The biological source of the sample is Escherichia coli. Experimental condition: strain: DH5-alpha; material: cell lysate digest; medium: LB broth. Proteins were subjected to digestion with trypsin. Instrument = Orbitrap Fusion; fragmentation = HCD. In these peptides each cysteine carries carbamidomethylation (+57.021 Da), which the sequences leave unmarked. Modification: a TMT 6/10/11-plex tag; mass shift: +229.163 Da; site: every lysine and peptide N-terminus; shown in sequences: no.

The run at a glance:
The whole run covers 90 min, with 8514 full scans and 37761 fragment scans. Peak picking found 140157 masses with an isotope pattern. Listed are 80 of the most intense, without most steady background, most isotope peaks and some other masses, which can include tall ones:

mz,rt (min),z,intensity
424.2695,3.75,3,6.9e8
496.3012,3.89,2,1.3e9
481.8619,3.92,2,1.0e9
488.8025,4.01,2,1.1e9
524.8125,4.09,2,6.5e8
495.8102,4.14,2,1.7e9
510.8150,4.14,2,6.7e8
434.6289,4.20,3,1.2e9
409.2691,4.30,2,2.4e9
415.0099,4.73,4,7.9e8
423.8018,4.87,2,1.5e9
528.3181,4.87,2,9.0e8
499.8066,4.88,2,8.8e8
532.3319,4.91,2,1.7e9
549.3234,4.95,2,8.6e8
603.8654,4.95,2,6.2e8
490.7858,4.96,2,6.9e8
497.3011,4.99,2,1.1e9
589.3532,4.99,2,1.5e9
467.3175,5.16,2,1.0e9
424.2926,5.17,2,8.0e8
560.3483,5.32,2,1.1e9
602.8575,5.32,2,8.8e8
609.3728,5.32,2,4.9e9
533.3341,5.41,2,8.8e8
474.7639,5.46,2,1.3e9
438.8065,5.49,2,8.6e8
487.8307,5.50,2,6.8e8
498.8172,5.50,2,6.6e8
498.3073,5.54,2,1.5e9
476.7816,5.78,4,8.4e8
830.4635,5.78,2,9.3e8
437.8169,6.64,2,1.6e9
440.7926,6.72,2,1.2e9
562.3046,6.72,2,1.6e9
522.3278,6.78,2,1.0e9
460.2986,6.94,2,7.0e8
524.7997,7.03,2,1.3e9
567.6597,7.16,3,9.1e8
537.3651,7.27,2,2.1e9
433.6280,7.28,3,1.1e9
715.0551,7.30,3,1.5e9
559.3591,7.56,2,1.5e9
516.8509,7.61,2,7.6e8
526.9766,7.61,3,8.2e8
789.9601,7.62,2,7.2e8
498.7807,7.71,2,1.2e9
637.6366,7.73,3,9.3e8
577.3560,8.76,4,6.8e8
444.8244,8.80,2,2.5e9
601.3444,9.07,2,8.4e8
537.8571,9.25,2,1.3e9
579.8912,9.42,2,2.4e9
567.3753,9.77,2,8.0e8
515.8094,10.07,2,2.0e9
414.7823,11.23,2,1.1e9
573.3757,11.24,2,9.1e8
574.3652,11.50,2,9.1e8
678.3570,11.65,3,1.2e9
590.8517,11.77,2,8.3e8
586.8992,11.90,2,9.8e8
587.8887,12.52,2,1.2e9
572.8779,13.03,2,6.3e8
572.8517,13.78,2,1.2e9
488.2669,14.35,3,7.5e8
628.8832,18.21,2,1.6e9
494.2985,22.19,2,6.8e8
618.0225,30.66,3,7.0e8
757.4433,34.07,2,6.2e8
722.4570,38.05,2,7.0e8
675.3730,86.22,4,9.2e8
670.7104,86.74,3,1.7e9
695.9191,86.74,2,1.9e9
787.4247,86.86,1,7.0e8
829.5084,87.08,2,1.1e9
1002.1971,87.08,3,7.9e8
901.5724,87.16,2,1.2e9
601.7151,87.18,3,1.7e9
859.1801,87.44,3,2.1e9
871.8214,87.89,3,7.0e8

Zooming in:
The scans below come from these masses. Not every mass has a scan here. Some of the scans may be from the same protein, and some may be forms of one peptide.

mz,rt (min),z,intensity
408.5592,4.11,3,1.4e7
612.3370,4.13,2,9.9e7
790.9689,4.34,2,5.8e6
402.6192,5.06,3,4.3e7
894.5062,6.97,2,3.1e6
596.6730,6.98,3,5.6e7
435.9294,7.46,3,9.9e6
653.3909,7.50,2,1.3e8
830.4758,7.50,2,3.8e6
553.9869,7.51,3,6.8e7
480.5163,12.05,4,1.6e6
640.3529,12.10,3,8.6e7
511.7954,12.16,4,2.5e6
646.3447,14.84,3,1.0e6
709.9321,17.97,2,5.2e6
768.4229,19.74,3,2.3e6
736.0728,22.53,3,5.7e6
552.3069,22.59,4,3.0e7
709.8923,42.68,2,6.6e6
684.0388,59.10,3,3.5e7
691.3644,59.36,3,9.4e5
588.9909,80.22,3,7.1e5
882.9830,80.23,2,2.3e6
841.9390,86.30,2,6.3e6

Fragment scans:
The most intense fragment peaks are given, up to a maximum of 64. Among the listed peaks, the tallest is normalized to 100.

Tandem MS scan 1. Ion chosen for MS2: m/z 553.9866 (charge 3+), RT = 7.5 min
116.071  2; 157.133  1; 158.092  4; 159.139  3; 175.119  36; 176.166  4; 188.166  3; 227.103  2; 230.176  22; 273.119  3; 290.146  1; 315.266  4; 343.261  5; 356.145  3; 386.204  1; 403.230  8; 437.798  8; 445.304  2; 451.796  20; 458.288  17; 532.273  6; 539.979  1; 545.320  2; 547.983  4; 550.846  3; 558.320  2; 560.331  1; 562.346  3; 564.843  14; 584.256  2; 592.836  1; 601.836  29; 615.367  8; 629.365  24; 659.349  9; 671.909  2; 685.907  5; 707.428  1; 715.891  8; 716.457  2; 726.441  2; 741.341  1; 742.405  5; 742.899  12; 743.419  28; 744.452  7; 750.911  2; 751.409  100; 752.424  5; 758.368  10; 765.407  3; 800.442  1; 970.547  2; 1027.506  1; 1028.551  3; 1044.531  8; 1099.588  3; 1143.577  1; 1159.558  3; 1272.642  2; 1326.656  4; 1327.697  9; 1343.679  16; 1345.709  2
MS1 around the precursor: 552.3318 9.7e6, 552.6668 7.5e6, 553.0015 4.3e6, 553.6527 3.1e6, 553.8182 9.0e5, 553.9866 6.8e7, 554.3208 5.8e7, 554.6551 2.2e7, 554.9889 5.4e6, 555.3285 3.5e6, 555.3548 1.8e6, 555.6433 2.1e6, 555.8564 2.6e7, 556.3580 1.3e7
Sequences that fit: {"IDSKPEELDR": "very high, 99%"}
Source protein: Chaperone protein ClpB (clpB, P63285)
Identified fragments:
y(1)-NH3	158.092
y(1)	175.119
int PE	227.103
y(2)-NH3	273.119
y(2)	290.146
a(1)	315.266
b(1)	343.261
int PEE	356.145
y(3)-NH3	386.204
y(3)	403.230
int SK	445.304
b(4)^2+	451.796
b(2)	458.288
y(4)	532.273
b(3)	545.320
prec-H2O^3+	547.983
y(7)^2+	558.320
int DSK	560.331
b(6)^2+	564.843
int PEELD	584.256
y(8)-H2O^2+	592.836
y(8)^2+	601.836
b(7)^2+	629.365
y(9)^2+	659.349
b(8)^2+	685.907
y(6)-NH3	741.341
b(9)^2+	743.419
y(6)	758.368

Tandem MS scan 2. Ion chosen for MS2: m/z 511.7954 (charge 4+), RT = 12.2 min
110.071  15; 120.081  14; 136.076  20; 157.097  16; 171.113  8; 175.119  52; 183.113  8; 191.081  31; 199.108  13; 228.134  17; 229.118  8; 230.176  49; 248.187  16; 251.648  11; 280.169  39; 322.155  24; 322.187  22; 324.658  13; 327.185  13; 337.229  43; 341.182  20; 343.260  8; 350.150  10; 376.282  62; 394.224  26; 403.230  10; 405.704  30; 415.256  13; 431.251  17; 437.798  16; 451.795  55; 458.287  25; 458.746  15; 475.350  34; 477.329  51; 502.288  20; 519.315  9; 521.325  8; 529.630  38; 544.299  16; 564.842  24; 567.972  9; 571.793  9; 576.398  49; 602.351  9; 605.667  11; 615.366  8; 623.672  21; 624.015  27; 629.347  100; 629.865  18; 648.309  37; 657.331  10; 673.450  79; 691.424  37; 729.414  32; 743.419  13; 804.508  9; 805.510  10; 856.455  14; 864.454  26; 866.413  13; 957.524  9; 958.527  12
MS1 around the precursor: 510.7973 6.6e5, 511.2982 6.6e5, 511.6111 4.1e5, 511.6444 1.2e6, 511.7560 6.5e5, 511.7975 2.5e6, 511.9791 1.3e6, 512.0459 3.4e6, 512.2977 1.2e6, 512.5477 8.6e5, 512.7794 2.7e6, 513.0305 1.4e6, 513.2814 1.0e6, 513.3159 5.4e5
Relative to scan 1, the neutral mass is about 384.21 Da heavier. Shared peaks include that scan's b(1), b(2), b(4)^2+, b(6)^2+, b(9)^2+, y(1) and y(3).
Sequences that fit: {"IDSKPEELDRLDR": "very high, 99%"}
Source protein: Chaperone protein ClpB (clpB, P63285)
Identified fragments:
y(1)	175.119
y(4)^2+	280.169
b(1)	343.260
y(6)^2+	394.224
y(3)	403.230
b(4)^2+	451.795
b(2)	458.287
y(7)^2+	458.746
y(11)^3+	529.630
b(6)^2+	564.842
y(12)^3+	567.972
y(9)^2+	571.793
b(12)^3+	624.015
b(7)^2+	629.347
y(5)-NH3	657.331
b(9)^2+	743.419

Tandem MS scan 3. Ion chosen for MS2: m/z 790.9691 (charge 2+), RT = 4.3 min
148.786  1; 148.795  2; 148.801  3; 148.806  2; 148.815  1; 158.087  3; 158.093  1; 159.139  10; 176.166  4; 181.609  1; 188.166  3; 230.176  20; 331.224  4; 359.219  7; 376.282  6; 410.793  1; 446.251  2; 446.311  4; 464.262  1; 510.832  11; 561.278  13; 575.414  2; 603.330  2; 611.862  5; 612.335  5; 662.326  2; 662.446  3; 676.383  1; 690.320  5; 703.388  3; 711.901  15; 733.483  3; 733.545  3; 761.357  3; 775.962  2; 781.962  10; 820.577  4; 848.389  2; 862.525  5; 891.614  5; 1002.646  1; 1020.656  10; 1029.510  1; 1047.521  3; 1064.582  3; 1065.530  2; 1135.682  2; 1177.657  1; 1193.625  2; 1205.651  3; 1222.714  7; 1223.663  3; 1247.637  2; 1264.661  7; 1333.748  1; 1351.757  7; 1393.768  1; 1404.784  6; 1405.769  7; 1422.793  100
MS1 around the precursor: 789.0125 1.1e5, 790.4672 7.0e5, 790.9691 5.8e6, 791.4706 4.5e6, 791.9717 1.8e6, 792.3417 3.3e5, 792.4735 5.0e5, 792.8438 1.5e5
Sequences that fit: {"ESDEASKK": "very high, 99%"}
Source protein: Chaperone protein ClpB (clpB, P63285)
Identified fragments:
a(1)	331.224
b(1)	359.219
y(1)	376.282
b(2)	446.251
y(4)^2+	446.311
y(5)^2+	510.832
b(3)	561.278
b(7)^2+	603.330
y(7)^2+	611.862
a(4)	662.326
b(4)	690.320
y(2)	733.545
b(5)	761.357
prec-H2O^2+	781.962
y(3)	820.577
b(6)	848.389
y(4)	891.614
y(5)-H2O	1002.646
y(5)	1020.656
y(6)	1135.682
a(7)	1177.657
b(7)	1205.651
y(7)	1222.714

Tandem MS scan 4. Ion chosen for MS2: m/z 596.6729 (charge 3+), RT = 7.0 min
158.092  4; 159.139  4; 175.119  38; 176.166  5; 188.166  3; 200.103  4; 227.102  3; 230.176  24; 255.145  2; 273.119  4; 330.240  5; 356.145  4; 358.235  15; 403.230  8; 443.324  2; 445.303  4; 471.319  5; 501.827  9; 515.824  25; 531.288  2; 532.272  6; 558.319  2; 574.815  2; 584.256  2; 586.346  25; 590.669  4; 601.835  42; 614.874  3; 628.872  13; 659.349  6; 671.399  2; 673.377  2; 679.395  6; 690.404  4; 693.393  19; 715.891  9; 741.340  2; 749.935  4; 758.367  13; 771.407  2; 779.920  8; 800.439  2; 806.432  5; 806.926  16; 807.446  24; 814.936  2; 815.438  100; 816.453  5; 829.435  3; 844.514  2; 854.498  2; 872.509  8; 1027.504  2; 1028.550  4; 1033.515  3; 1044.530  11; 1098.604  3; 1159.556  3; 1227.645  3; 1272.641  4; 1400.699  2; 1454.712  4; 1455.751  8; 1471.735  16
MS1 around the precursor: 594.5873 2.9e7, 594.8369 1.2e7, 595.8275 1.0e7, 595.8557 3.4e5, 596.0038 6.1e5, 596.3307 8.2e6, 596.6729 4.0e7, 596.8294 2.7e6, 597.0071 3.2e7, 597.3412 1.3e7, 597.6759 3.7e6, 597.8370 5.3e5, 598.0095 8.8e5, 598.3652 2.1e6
Against scan 1, this peptide measures about 128.06 Da heavier. Shared peaks include that scan's y(1), y(3), y(4), y(6), y(7)^2+, y(8)^2+ and y(9)^2+. Moved by the same mass, divided by the ion's charge: that scan's b(1) to 471.319 (b(2) here), b(2) to 586.346 (b(3) here), b(3) to 673.377 (b(4) here), b(4)^2+ to 515.824 (b(5)^2+ here), b(6)^2+ to 628.872 (b(7)^2+ here).
Sequences that fit: {"QIDSKPEELDR": "very high, 99%"}
Source protein: Chaperone protein ClpB (clpB, P63285)
Identified fragments:
y(1)-NH3	158.092
y(1)	175.119
int PE	227.102
y(2)-NH3	273.119
a(1)	330.240
int PEE	356.145
b(1)	358.235
y(3)	403.230
a(2)	443.324
b(2)	471.319
b(5)^2+	515.824
y(4)	532.272
y(7)^2+	558.319
int PEELD	584.256
b(3)	586.346
prec-H2O^3+	590.669
y(8)^2+	601.835
b(7)^2+	628.872
y(9)^2+	659.349
int SKPE	671.399
b(4)	673.377
b(8)^2+	693.393
y(10)^2+	715.891
y(6)-NH3	741.340
b(9)^2+	749.935
y(6)	758.367
b(10)^2+	807.446
y(7)-NH3	1098.604

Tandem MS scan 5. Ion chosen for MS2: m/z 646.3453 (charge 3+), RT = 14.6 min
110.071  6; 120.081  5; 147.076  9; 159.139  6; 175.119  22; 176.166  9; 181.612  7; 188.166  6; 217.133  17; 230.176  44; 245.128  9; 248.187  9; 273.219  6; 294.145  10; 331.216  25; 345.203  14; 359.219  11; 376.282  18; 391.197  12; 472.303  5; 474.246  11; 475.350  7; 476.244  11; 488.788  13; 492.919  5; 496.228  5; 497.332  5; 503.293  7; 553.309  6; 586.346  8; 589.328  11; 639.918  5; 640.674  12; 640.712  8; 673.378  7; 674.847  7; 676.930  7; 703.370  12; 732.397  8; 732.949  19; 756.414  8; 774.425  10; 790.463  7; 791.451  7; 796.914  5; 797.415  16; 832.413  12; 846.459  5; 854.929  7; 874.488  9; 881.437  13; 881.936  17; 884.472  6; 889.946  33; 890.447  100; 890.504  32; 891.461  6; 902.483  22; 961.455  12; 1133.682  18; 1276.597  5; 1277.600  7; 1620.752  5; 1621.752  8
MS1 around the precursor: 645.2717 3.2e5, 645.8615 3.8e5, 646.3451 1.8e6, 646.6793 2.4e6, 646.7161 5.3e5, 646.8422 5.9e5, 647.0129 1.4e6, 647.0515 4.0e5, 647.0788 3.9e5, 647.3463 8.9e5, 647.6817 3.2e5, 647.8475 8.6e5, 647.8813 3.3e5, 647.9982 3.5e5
Sequences that fit: {"DMLNEELSDKER": "very high, 99%"}
Source protein: Chaperone protein ClpB (clpB, P63285)
Identified fragments:
y(1)	175.119
y(3)^2+	331.216
b(1)	345.203
b(2)	476.244
y(6)^2+	488.788
y(7)^2+	553.309
b(3)	589.328
prec-NH3^3+	640.674
y(9)^2+	674.847
b(4)	703.370
y(11)^2+	796.914
b(5)	832.413
y(5)-NH3	846.459
b(6)	961.455
b(9)	1276.597
b(9) iso1	1277.600

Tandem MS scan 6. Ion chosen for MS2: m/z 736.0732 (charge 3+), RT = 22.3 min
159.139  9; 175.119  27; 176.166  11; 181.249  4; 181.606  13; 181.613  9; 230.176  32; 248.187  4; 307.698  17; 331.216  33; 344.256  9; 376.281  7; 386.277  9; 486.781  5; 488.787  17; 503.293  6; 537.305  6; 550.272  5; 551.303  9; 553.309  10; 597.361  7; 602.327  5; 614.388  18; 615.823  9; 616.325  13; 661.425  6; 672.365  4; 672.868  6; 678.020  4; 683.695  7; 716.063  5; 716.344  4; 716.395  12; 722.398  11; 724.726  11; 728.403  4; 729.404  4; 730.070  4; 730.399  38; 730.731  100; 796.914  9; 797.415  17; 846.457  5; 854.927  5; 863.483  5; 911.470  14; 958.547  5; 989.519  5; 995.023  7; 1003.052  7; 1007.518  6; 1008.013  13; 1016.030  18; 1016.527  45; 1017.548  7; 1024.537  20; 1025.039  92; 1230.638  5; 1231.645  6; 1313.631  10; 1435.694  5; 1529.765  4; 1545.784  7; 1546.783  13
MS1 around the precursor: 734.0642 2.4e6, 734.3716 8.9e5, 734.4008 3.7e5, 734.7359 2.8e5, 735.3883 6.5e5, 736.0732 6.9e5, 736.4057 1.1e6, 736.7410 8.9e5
Compared with scan 5, this peptide measures about 269.18 Da heavier. The peaks in common include scan 5's y(1), y(3)^2+, y(6)^2+, y(7)^2+ and y(11)^2+. Moved by the same mass: scan 5's b(1) to 614.388 (b(3) here), b(6) to 1230.638 (b(8) here), b(9) to 1545.784 (b(11) here).
Sequences that fit: {"RLDMLNEELSDKER": "very high, 99%"}
Source protein: Chaperone protein ClpB (clpB, P63285)
Identified fragments:
y(1)	175.119
b(3)^2+	307.698
y(3)^2+	331.216
b(1)	386.277
b(6)^2+	486.781
y(6)^2+	488.787
b(7)^2+	551.303
y(7)^2+	553.309
b(3)-NH3	597.361
b(3)	614.388
b(8)^2+	615.823
b(8)^2+ iso1	616.325
y(3)	661.425
b(9)^2+	672.365
b(9)^2+ iso1	672.868
y(10)-H2O^2+	722.398
b(4)-NH3	728.403
prec-H2O^3+	730.070
prec-NH3^3+	730.399
y(11)^2+	796.914
y(11)^2+ iso1	797.415
y(5)-NH3	846.457
y(5)	863.483
y(6)-H2O	958.547
b(8)	1230.638
b(8) iso1	1231.645
b(11)	1545.784
b(11) iso1	1546.783

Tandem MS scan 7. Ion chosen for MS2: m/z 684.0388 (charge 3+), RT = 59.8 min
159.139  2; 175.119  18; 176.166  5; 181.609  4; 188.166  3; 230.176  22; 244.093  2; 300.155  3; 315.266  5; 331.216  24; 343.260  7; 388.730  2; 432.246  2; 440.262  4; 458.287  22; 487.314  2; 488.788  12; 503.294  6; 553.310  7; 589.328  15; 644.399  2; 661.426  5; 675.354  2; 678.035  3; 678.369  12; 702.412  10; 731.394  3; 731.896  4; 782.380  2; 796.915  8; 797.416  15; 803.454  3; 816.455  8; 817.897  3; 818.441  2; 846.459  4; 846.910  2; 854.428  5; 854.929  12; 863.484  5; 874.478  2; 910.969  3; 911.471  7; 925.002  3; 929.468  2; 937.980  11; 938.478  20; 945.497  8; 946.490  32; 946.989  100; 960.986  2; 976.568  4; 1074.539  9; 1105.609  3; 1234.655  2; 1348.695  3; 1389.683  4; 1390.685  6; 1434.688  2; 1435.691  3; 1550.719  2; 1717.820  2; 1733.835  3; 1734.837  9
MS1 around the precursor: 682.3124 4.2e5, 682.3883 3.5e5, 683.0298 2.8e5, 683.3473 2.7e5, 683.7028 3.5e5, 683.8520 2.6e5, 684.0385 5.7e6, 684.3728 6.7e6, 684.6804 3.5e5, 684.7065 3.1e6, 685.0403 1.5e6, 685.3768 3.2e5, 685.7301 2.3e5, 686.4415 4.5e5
Against scan 5, the neutral mass is about 113.08 Da heavier. Shared peaks include scan 5's y(1), y(3)^2+, y(6)^2+, y(7)^2+ and y(11)^2+. Shifted by that mass: scan 5's b(1) to 458.287 (b(2) here), b(2) to 589.328 (b(3) here), b(3) to 702.412 (b(4) here), b(4) to 816.455 (b(5) here), b(5) to 945.497 (b(6) here).
Sequences that fit: {"LDMLNEELSDKER": "very high, 99%"}
Source protein: Chaperone protein ClpB (clpB, P63285)
Identified fragments:
y(1)	175.119
int NE	244.093
a(1)	315.266
y(3)^2+	331.216
b(1)	343.260
y(4)^2+	388.730
y(5)^2+	432.246
b(2)	458.287
int KE	487.314
y(6)^2+	488.788
y(7)^2+	553.310
b(3)	589.328
y(3)-NH3	644.399
y(3)	661.426
prec-H2O^3+	678.035
prec-NH3^3+	678.369
b(4)	702.412
y(10)^2+	731.394
y(10)^2+ iso1	731.896
y(11)^2+	796.915
y(11)^2+ iso1	797.416
b(5)	816.455
y(5)-NH3	846.459
y(12)^2+	854.428
y(5)	863.484
b(6)	945.497
y(6)	976.568
b(7)	1074.539
y(7)	1105.609
y(8)	1234.655
y(9)	1348.695
b(10)	1389.683
b(10) iso1	1390.685

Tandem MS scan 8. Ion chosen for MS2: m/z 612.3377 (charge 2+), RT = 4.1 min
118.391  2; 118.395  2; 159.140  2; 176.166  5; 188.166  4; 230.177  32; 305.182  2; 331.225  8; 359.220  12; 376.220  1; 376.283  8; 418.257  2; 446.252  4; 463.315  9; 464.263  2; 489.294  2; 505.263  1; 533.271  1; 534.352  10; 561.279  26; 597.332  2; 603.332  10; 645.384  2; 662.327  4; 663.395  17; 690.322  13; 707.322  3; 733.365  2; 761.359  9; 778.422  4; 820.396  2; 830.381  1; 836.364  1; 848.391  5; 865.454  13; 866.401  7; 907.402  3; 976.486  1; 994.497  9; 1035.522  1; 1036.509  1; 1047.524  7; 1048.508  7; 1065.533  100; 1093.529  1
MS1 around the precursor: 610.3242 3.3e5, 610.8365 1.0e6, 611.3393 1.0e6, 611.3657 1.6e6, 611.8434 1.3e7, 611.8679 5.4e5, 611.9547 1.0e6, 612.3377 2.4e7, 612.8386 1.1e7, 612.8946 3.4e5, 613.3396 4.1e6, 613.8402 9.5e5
Compared with scan 3, the neutral mass is about 357.26 Da lighter. Shared peaks include that scan's b(1), b(2), b(3), b(4), b(5), b(6) and y(1). Shifted by that mass: that scan's y(3) to 463.315 (y(2) here), y(4) to 534.352 (y(3) here), y(5) to 663.395 (y(4) here), y(6) to 778.422 (y(5) here), y(7) to 865.454 (y(6) here).
Sequences that fit: {"ESDEASK": "very high, 99%"}
Source protein: Chaperone protein ClpB (clpB, P63285)
Identified fragments:
a(1)	331.225
b(1)	359.220
y(1)	376.283
a(2)	418.257
b(2)	446.252
y(2)	463.315
y(3)	534.352
b(3)	561.279
prec-H2O^2+	603.332
y(4)-H2O	645.384
a(4)	662.327
y(4)	663.395
b(4)	690.322
a(5)	733.365
b(5)	761.359
y(5)	778.422
a(6)	820.396
b(6)-H2O	830.381
b(6)	848.391
y(6)	865.454

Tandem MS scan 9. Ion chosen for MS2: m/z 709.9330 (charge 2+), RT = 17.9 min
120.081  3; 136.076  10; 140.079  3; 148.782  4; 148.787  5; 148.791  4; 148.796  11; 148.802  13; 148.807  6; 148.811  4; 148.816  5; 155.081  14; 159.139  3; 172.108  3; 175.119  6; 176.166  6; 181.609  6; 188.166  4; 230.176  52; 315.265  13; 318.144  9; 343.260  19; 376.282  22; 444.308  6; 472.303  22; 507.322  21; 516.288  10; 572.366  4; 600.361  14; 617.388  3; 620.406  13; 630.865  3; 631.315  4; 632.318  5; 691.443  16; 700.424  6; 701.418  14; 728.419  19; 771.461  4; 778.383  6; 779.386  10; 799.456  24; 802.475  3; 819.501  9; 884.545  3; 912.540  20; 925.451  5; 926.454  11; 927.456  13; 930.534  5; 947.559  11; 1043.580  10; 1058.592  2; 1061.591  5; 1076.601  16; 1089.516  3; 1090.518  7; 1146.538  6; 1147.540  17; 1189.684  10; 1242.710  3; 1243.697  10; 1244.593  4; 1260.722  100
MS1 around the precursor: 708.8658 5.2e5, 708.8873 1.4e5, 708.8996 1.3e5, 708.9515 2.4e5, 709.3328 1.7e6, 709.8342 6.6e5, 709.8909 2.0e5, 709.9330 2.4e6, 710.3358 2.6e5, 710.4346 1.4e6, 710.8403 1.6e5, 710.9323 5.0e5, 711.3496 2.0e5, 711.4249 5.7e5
Sequences that fit: {"LEQQALMK": "very high, 99%"}
Source protein: Chaperone protein ClpB (clpB, P63285)
Identified fragments:
a(1)	315.265
b(1)	343.260
y(1)	376.282
a(2)	444.308
b(2)	472.303
y(2)	507.322
a(3)	572.366
b(3)	600.361
y(3)	620.406
y(4)	691.443
a(4)	700.424
prec-NH3^2+	701.418
b(4)	728.419
a(5)	771.461
b(5)	799.456
y(5)-NH3	802.475
y(5)	819.501
a(6)	884.545
b(6)	912.540
y(6)-NH3	930.534
y(6)	947.559
b(7)	1043.580
y(7)-H2O	1058.592
y(7)	1076.601

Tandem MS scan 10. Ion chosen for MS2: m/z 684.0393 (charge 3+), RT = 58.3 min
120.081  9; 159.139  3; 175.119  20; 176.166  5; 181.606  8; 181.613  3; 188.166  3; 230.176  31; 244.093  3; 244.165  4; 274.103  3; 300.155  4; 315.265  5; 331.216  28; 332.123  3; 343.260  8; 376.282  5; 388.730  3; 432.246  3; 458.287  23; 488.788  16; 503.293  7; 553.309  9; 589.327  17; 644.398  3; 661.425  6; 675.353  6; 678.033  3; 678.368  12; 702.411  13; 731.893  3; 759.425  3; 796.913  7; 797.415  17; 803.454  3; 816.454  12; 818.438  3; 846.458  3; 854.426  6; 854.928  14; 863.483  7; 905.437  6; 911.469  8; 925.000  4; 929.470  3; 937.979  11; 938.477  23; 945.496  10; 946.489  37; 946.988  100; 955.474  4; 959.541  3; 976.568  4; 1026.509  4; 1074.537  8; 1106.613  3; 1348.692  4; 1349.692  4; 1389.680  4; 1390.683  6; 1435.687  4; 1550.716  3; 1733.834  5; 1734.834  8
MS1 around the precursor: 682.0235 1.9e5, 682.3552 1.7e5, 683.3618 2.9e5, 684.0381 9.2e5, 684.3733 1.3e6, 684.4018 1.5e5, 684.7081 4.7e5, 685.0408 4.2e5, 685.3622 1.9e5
The same precursor as scan 7, but 2 min earlier. Shared peaks include scan 7's y(5), y(5)^2+, y(6), y(6)^2+, y(7)^2+, y(9), y(11)^2+ and y(12)^2+.
Sequences that fit: {"LDMLNEELSDKER": "very high, 99%"}
Source protein: Chaperone protein ClpB (clpB, P63285)
Identified fragments:
y(1)	175.119
int NE	244.093
a(1)	315.265
y(3)^2+	331.216
b(1)	343.260
y(4)^2+	388.730
y(5)^2+	432.246
b(2)	458.287
y(6)^2+	488.788
y(7)^2+	553.309
b(3)	589.327
y(3)-NH3	644.398
y(3)	661.425
prec-H2O^3+	678.033
prec-NH3^3+	678.368
b(4)	702.411
y(4)-NH3	759.425
y(11)^2+	796.913
b(5)	816.454
y(5)-NH3	846.458
y(12)^2+	854.426
y(5)	863.483
b(6)	945.496
y(6)-NH3	959.541
y(6)	976.568
b(7)	1074.537
y(9)	1348.692
y(9) iso1	1349.692
b(10)	1389.680
b(10) iso1	1390.683

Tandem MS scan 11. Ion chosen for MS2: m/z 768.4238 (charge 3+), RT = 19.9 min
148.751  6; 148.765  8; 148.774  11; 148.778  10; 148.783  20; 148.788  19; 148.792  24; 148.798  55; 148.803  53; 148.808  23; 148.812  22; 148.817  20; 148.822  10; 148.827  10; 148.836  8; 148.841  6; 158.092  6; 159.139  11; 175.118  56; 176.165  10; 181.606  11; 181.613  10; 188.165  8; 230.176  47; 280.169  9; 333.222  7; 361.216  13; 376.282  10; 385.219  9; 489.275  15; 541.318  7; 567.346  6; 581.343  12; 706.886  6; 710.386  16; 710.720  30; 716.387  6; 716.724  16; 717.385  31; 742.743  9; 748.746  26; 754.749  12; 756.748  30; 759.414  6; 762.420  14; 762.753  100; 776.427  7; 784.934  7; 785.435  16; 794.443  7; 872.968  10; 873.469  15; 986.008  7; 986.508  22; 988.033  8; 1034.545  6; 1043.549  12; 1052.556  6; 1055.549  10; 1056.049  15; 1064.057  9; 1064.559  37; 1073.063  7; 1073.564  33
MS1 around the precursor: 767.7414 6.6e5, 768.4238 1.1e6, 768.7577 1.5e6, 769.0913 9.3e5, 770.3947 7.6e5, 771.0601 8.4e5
Compared with scan 2, this peptide measures about 259.10 Da heavier. The peaks in common include scan 2's y(1) and y(4)^2+. Shifted by that mass, divided by the ion's charge: scan 2's b(2) to 717.385 (b(4) here), b(4)^2+ to 581.343 (b(6)^2+ here), b(9)^2+ to 872.968 (b(11)^2+ here).
Sequences that fit: {"MQIDSKPEELDRLDR": "high, 90%"}
Source protein: Chaperone protein ClpB (clpB, P63285)
Identified fragments:
y(1)-NH3	158.092
y(1)	175.118
y(4)^2+	280.169
a(1)	333.222
b(1)	361.216
y(3)-H2O	385.219
b(2)	489.275
y(4)-H2O	541.318
b(6)^2+	581.343
b(4)	717.385
prec-H2O^3+	762.420
prec-NH3^3+	762.753
y(11)-H2O^2+	784.934
y(11)-NH3^2+	785.435
b(11)^2+	872.968
b(11)^2+ iso1	873.469
b(14)-H2O^2+	1056.049

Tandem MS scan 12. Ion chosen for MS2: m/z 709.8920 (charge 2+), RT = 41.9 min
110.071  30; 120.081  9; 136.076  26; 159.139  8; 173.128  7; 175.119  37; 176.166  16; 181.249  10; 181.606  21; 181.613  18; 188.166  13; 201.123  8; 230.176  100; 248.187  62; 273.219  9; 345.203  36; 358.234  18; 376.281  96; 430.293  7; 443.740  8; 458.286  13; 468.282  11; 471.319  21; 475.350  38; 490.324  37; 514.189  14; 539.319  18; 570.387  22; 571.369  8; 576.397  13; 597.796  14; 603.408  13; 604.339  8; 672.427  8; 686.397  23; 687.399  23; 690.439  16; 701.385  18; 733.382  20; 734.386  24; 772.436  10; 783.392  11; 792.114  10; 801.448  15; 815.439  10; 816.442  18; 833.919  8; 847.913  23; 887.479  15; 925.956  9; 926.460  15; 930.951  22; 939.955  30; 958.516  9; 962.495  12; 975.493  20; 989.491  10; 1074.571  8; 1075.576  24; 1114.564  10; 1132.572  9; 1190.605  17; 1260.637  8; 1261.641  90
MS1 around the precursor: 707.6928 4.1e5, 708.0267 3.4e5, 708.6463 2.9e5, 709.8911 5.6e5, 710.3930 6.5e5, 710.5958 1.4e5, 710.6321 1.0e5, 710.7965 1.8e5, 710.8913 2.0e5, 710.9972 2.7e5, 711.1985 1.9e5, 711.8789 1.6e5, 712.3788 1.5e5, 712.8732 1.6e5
Sequences that fit: {"DLIDEAASSIR": "moderate, 80%"}
Source protein: Chaperone protein ClpB (clpB, P63285), if the peptide is right
Identified fragments:
y(1)	175.119
b(1)	345.203
a(2)	430.293
b(2)	458.286
b(3)	571.369
y(6)	604.339
b(4)	686.397
prec-NH3^2+	701.385
y(7)	733.382
b(5)	815.439
y(10)	1074.571

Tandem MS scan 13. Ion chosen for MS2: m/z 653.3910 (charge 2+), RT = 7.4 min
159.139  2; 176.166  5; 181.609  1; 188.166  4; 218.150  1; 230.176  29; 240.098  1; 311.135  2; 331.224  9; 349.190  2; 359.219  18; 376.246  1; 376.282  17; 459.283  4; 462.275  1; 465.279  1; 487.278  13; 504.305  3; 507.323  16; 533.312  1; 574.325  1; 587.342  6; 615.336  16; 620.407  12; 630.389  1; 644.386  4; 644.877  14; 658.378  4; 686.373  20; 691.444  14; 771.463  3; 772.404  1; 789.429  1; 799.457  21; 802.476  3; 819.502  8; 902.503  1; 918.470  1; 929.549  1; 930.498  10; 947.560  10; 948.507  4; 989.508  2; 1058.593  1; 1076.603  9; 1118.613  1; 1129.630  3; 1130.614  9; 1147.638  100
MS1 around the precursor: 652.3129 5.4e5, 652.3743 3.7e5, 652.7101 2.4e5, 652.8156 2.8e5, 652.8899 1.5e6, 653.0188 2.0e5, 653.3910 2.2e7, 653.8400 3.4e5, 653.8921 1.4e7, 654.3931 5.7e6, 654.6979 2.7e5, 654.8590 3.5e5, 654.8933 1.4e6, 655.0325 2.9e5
Compared with scan 9, this peptide measures about 113.08 Da lighter. The peaks in common include scan 9's y(1), y(2), y(3), y(4), y(5) and y(6). Moved by the same mass: scan 9's b(2) to 359.219 (b(1) here), b(3) to 487.278 (b(2) here), b(4) to 615.336 (b(3) here), b(5) to 686.373 (b(4) here), b(6) to 799.457 (b(5) here).
Sequences that fit: {"EQQALMK": "very high, 99%"}
Source protein: Chaperone protein ClpB (clpB, P63285)
Identified fragments:
a(1)	331.224
b(1)	359.219
y(1)	376.282
a(2)	459.283
b(2)	487.278
y(2)	507.323
a(3)	587.342
b(3)	615.336
y(3)	620.407
prec-H2O^2+	644.386
prec-NH3^2+	644.877
a(4)	658.378
b(4)	686.373
y(4)	691.444
a(5)	771.463
b(5)	799.457
y(5)-NH3	802.476
y(5)	819.502
a(6)	902.503
b(6)	930.498
y(6)	947.560

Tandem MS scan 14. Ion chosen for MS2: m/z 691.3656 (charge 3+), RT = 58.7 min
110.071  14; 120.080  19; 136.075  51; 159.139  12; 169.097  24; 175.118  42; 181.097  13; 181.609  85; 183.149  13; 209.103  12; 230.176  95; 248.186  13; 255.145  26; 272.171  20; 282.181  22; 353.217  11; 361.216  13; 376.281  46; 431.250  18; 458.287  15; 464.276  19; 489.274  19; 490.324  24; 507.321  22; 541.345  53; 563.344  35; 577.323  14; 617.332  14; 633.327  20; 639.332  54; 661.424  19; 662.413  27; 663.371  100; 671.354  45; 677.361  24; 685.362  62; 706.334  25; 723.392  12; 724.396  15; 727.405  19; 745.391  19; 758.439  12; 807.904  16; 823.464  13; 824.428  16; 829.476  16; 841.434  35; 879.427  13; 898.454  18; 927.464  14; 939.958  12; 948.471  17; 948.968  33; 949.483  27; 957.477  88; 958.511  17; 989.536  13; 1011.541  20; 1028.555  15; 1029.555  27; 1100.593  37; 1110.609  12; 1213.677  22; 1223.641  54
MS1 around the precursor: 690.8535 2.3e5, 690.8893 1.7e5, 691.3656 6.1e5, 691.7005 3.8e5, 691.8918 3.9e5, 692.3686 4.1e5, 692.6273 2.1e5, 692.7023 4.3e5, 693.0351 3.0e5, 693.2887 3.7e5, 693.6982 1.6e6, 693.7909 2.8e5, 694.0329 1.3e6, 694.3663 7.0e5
Sequences that fit: unidentified

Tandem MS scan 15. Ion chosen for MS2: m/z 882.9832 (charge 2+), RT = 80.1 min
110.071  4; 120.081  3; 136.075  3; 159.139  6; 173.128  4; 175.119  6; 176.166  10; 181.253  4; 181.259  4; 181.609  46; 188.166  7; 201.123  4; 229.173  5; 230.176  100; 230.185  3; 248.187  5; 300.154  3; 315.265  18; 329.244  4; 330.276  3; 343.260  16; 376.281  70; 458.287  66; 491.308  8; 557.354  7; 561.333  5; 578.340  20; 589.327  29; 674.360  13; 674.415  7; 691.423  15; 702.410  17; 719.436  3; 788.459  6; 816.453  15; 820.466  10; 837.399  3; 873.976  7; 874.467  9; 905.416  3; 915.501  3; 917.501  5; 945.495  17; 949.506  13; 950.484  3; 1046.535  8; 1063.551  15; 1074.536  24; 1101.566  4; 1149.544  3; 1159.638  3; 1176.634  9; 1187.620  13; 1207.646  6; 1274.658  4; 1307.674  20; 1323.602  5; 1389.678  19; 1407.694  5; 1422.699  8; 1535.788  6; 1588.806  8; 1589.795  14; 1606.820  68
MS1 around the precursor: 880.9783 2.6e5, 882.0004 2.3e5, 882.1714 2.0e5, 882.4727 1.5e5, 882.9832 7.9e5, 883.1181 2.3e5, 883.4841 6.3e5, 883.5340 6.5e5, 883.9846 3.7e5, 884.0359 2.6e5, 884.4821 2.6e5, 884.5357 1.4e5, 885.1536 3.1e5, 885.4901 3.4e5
Against scan 7, the neutral mass is about 285.14 Da lighter. The peaks in common include that scan's b(1), b(2), b(3), b(4), b(5), b(6), b(7) and b(10). Moved by the same mass: scan 7's y(3) to 376.281 (y(1) here), y(5) to 578.340 (y(3) here), y(6) to 691.423 (y(4) here), y(7) to 820.466 (y(5) here), y(8) to 949.506 (y(6) here).
Sequences that fit: {"LDMLNEELSDK": "very high, 99%"}
Source protein: Chaperone protein ClpB (clpB, P63285)
Identified fragments:
int LS-CO	173.128
int LS	201.123
a(1)	315.265
b(1)	343.260
y(1)	376.281
b(2)	458.287
y(2)	491.308
a(3)	561.333
y(3)	578.340
b(3)	589.327
a(4)	674.415
y(4)	691.423
b(4)	702.410
a(5)	788.459
b(5)	816.453
y(5)	820.466
prec-H2O^2+	873.976
prec-NH3^2+	874.467
a(6)	917.501
b(6)	945.495
y(6)	949.506
y(7)-NH3	1046.535
y(7)	1063.551
b(7)	1074.536
y(8)	1176.634
b(8)	1187.620
b(9)	1274.658
y(9)	1307.674
b(10)	1389.678
y(10)	1422.699

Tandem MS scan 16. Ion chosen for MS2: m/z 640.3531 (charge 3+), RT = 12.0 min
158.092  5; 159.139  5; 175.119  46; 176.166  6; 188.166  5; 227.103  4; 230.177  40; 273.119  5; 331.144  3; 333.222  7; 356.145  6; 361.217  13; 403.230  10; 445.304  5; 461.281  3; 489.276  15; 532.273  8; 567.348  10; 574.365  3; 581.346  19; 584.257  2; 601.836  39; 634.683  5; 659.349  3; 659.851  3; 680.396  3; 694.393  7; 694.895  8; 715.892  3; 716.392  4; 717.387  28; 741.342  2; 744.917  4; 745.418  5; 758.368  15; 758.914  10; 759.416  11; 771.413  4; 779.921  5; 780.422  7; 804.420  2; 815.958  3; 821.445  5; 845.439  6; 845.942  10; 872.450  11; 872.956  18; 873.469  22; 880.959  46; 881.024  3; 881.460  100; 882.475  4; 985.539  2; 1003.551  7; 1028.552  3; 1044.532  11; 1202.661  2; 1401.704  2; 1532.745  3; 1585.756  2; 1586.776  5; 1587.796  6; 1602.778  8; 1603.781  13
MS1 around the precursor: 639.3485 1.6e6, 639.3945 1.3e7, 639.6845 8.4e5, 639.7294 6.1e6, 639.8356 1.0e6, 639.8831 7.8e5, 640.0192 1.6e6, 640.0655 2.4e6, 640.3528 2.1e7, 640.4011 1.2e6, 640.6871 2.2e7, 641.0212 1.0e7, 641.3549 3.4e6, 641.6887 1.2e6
Relative to scan 4, the neutral mass is about 131.04 Da heavier. Recurring here: that scan's y(1), y(3), y(4), y(6), y(8)^2+, y(9)^2+ and y(10)^2+. Moved by the same mass, divided by the ion's charge: scan 4's b(1) to 489.276 (b(2) here), b(3) to 717.387 (b(4) here), b(4) to 804.420 (b(5) here), b(5)^2+ to 581.346 (b(6)^2+ here), b(7)^2+ to 694.393 (b(8)^2+ here).
Sequences that fit: {"MQIDSKPEELDR": "very high, 99%"}
Source protein: Chaperone protein ClpB (clpB, P63285)
Identified fragments:
y(1)-NH3	158.092
y(1)	175.119
int PE	227.103
y(2)-NH3	273.119
a(1)	333.222
int PEE	356.145
b(1)	361.217
y(3)	403.230
a(2)	461.281
b(2)	489.276
y(4)	532.273
a(3)	574.365
b(6)^2+	581.346
int PEELD	584.257
y(8)^2+	601.836
prec-NH3^3+	634.683
y(9)^2+	659.349
y(9)^2+ iso1	659.851
b(8)^2+	694.393
b(8)^2+ iso1	694.895
y(10)^2+	715.892
y(10)^2+ iso1	716.392
b(4)	717.387
y(6)-NH3	741.342
y(6)	758.368
b(9)^2+	758.914
b(9)^2+ iso1	759.416
y(11)-NH3^2+	771.413
y(11)^2+	779.921
y(11)^2+ iso1	780.422
b(5)	804.420
b(11)^2+	872.956
y(8)	1202.661

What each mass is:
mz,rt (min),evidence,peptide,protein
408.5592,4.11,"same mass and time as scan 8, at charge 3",ESDEASK,clpB
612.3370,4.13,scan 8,ESDEASK,clpB
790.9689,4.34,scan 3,ESDEASKK,clpB
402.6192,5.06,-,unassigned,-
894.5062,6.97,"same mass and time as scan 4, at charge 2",QIDSKPEELDR,clpB
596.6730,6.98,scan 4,QIDSKPEELDR,clpB
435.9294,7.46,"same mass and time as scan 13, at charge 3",EQQALMK,clpB
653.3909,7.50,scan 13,EQQALMK,clpB
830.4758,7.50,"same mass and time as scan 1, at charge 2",IDSKPEELDR,clpB
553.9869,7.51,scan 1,IDSKPEELDR,clpB
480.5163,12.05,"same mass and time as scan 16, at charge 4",MQIDSKPEELDR,clpB
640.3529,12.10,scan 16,MQIDSKPEELDR,clpB
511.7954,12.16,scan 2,IDSKPEELDRLDR,clpB
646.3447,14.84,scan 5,DMLNEELSDKER,clpB
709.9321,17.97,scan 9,LEQQALMK,clpB
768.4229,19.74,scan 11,MQIDSKPEELDRLDR,clpB
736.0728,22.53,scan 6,RLDMLNEELSDKER,clpB
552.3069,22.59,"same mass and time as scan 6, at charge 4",RLDMLNEELSDKER,clpB
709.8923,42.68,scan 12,DLIDEAASSIR (uncertain),"clpB, if the peptide is right"
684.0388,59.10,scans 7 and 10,LDMLNEELSDKER,clpB
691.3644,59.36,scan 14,unassigned,-
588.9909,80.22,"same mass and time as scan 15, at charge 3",LDMLNEELSDK,clpB
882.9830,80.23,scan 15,LDMLNEELSDK,clpB
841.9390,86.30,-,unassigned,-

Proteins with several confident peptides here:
- Scans 1, 2, 3, 4, 5, 6, 7, 8, 9, 10, 11, 13, 15 and 16: 13 peptides of Chaperone protein ClpB (clpB, P63285). These scans cover residues 403-417 and 424-453 of its 857 residues. Scan 12 may belong here too.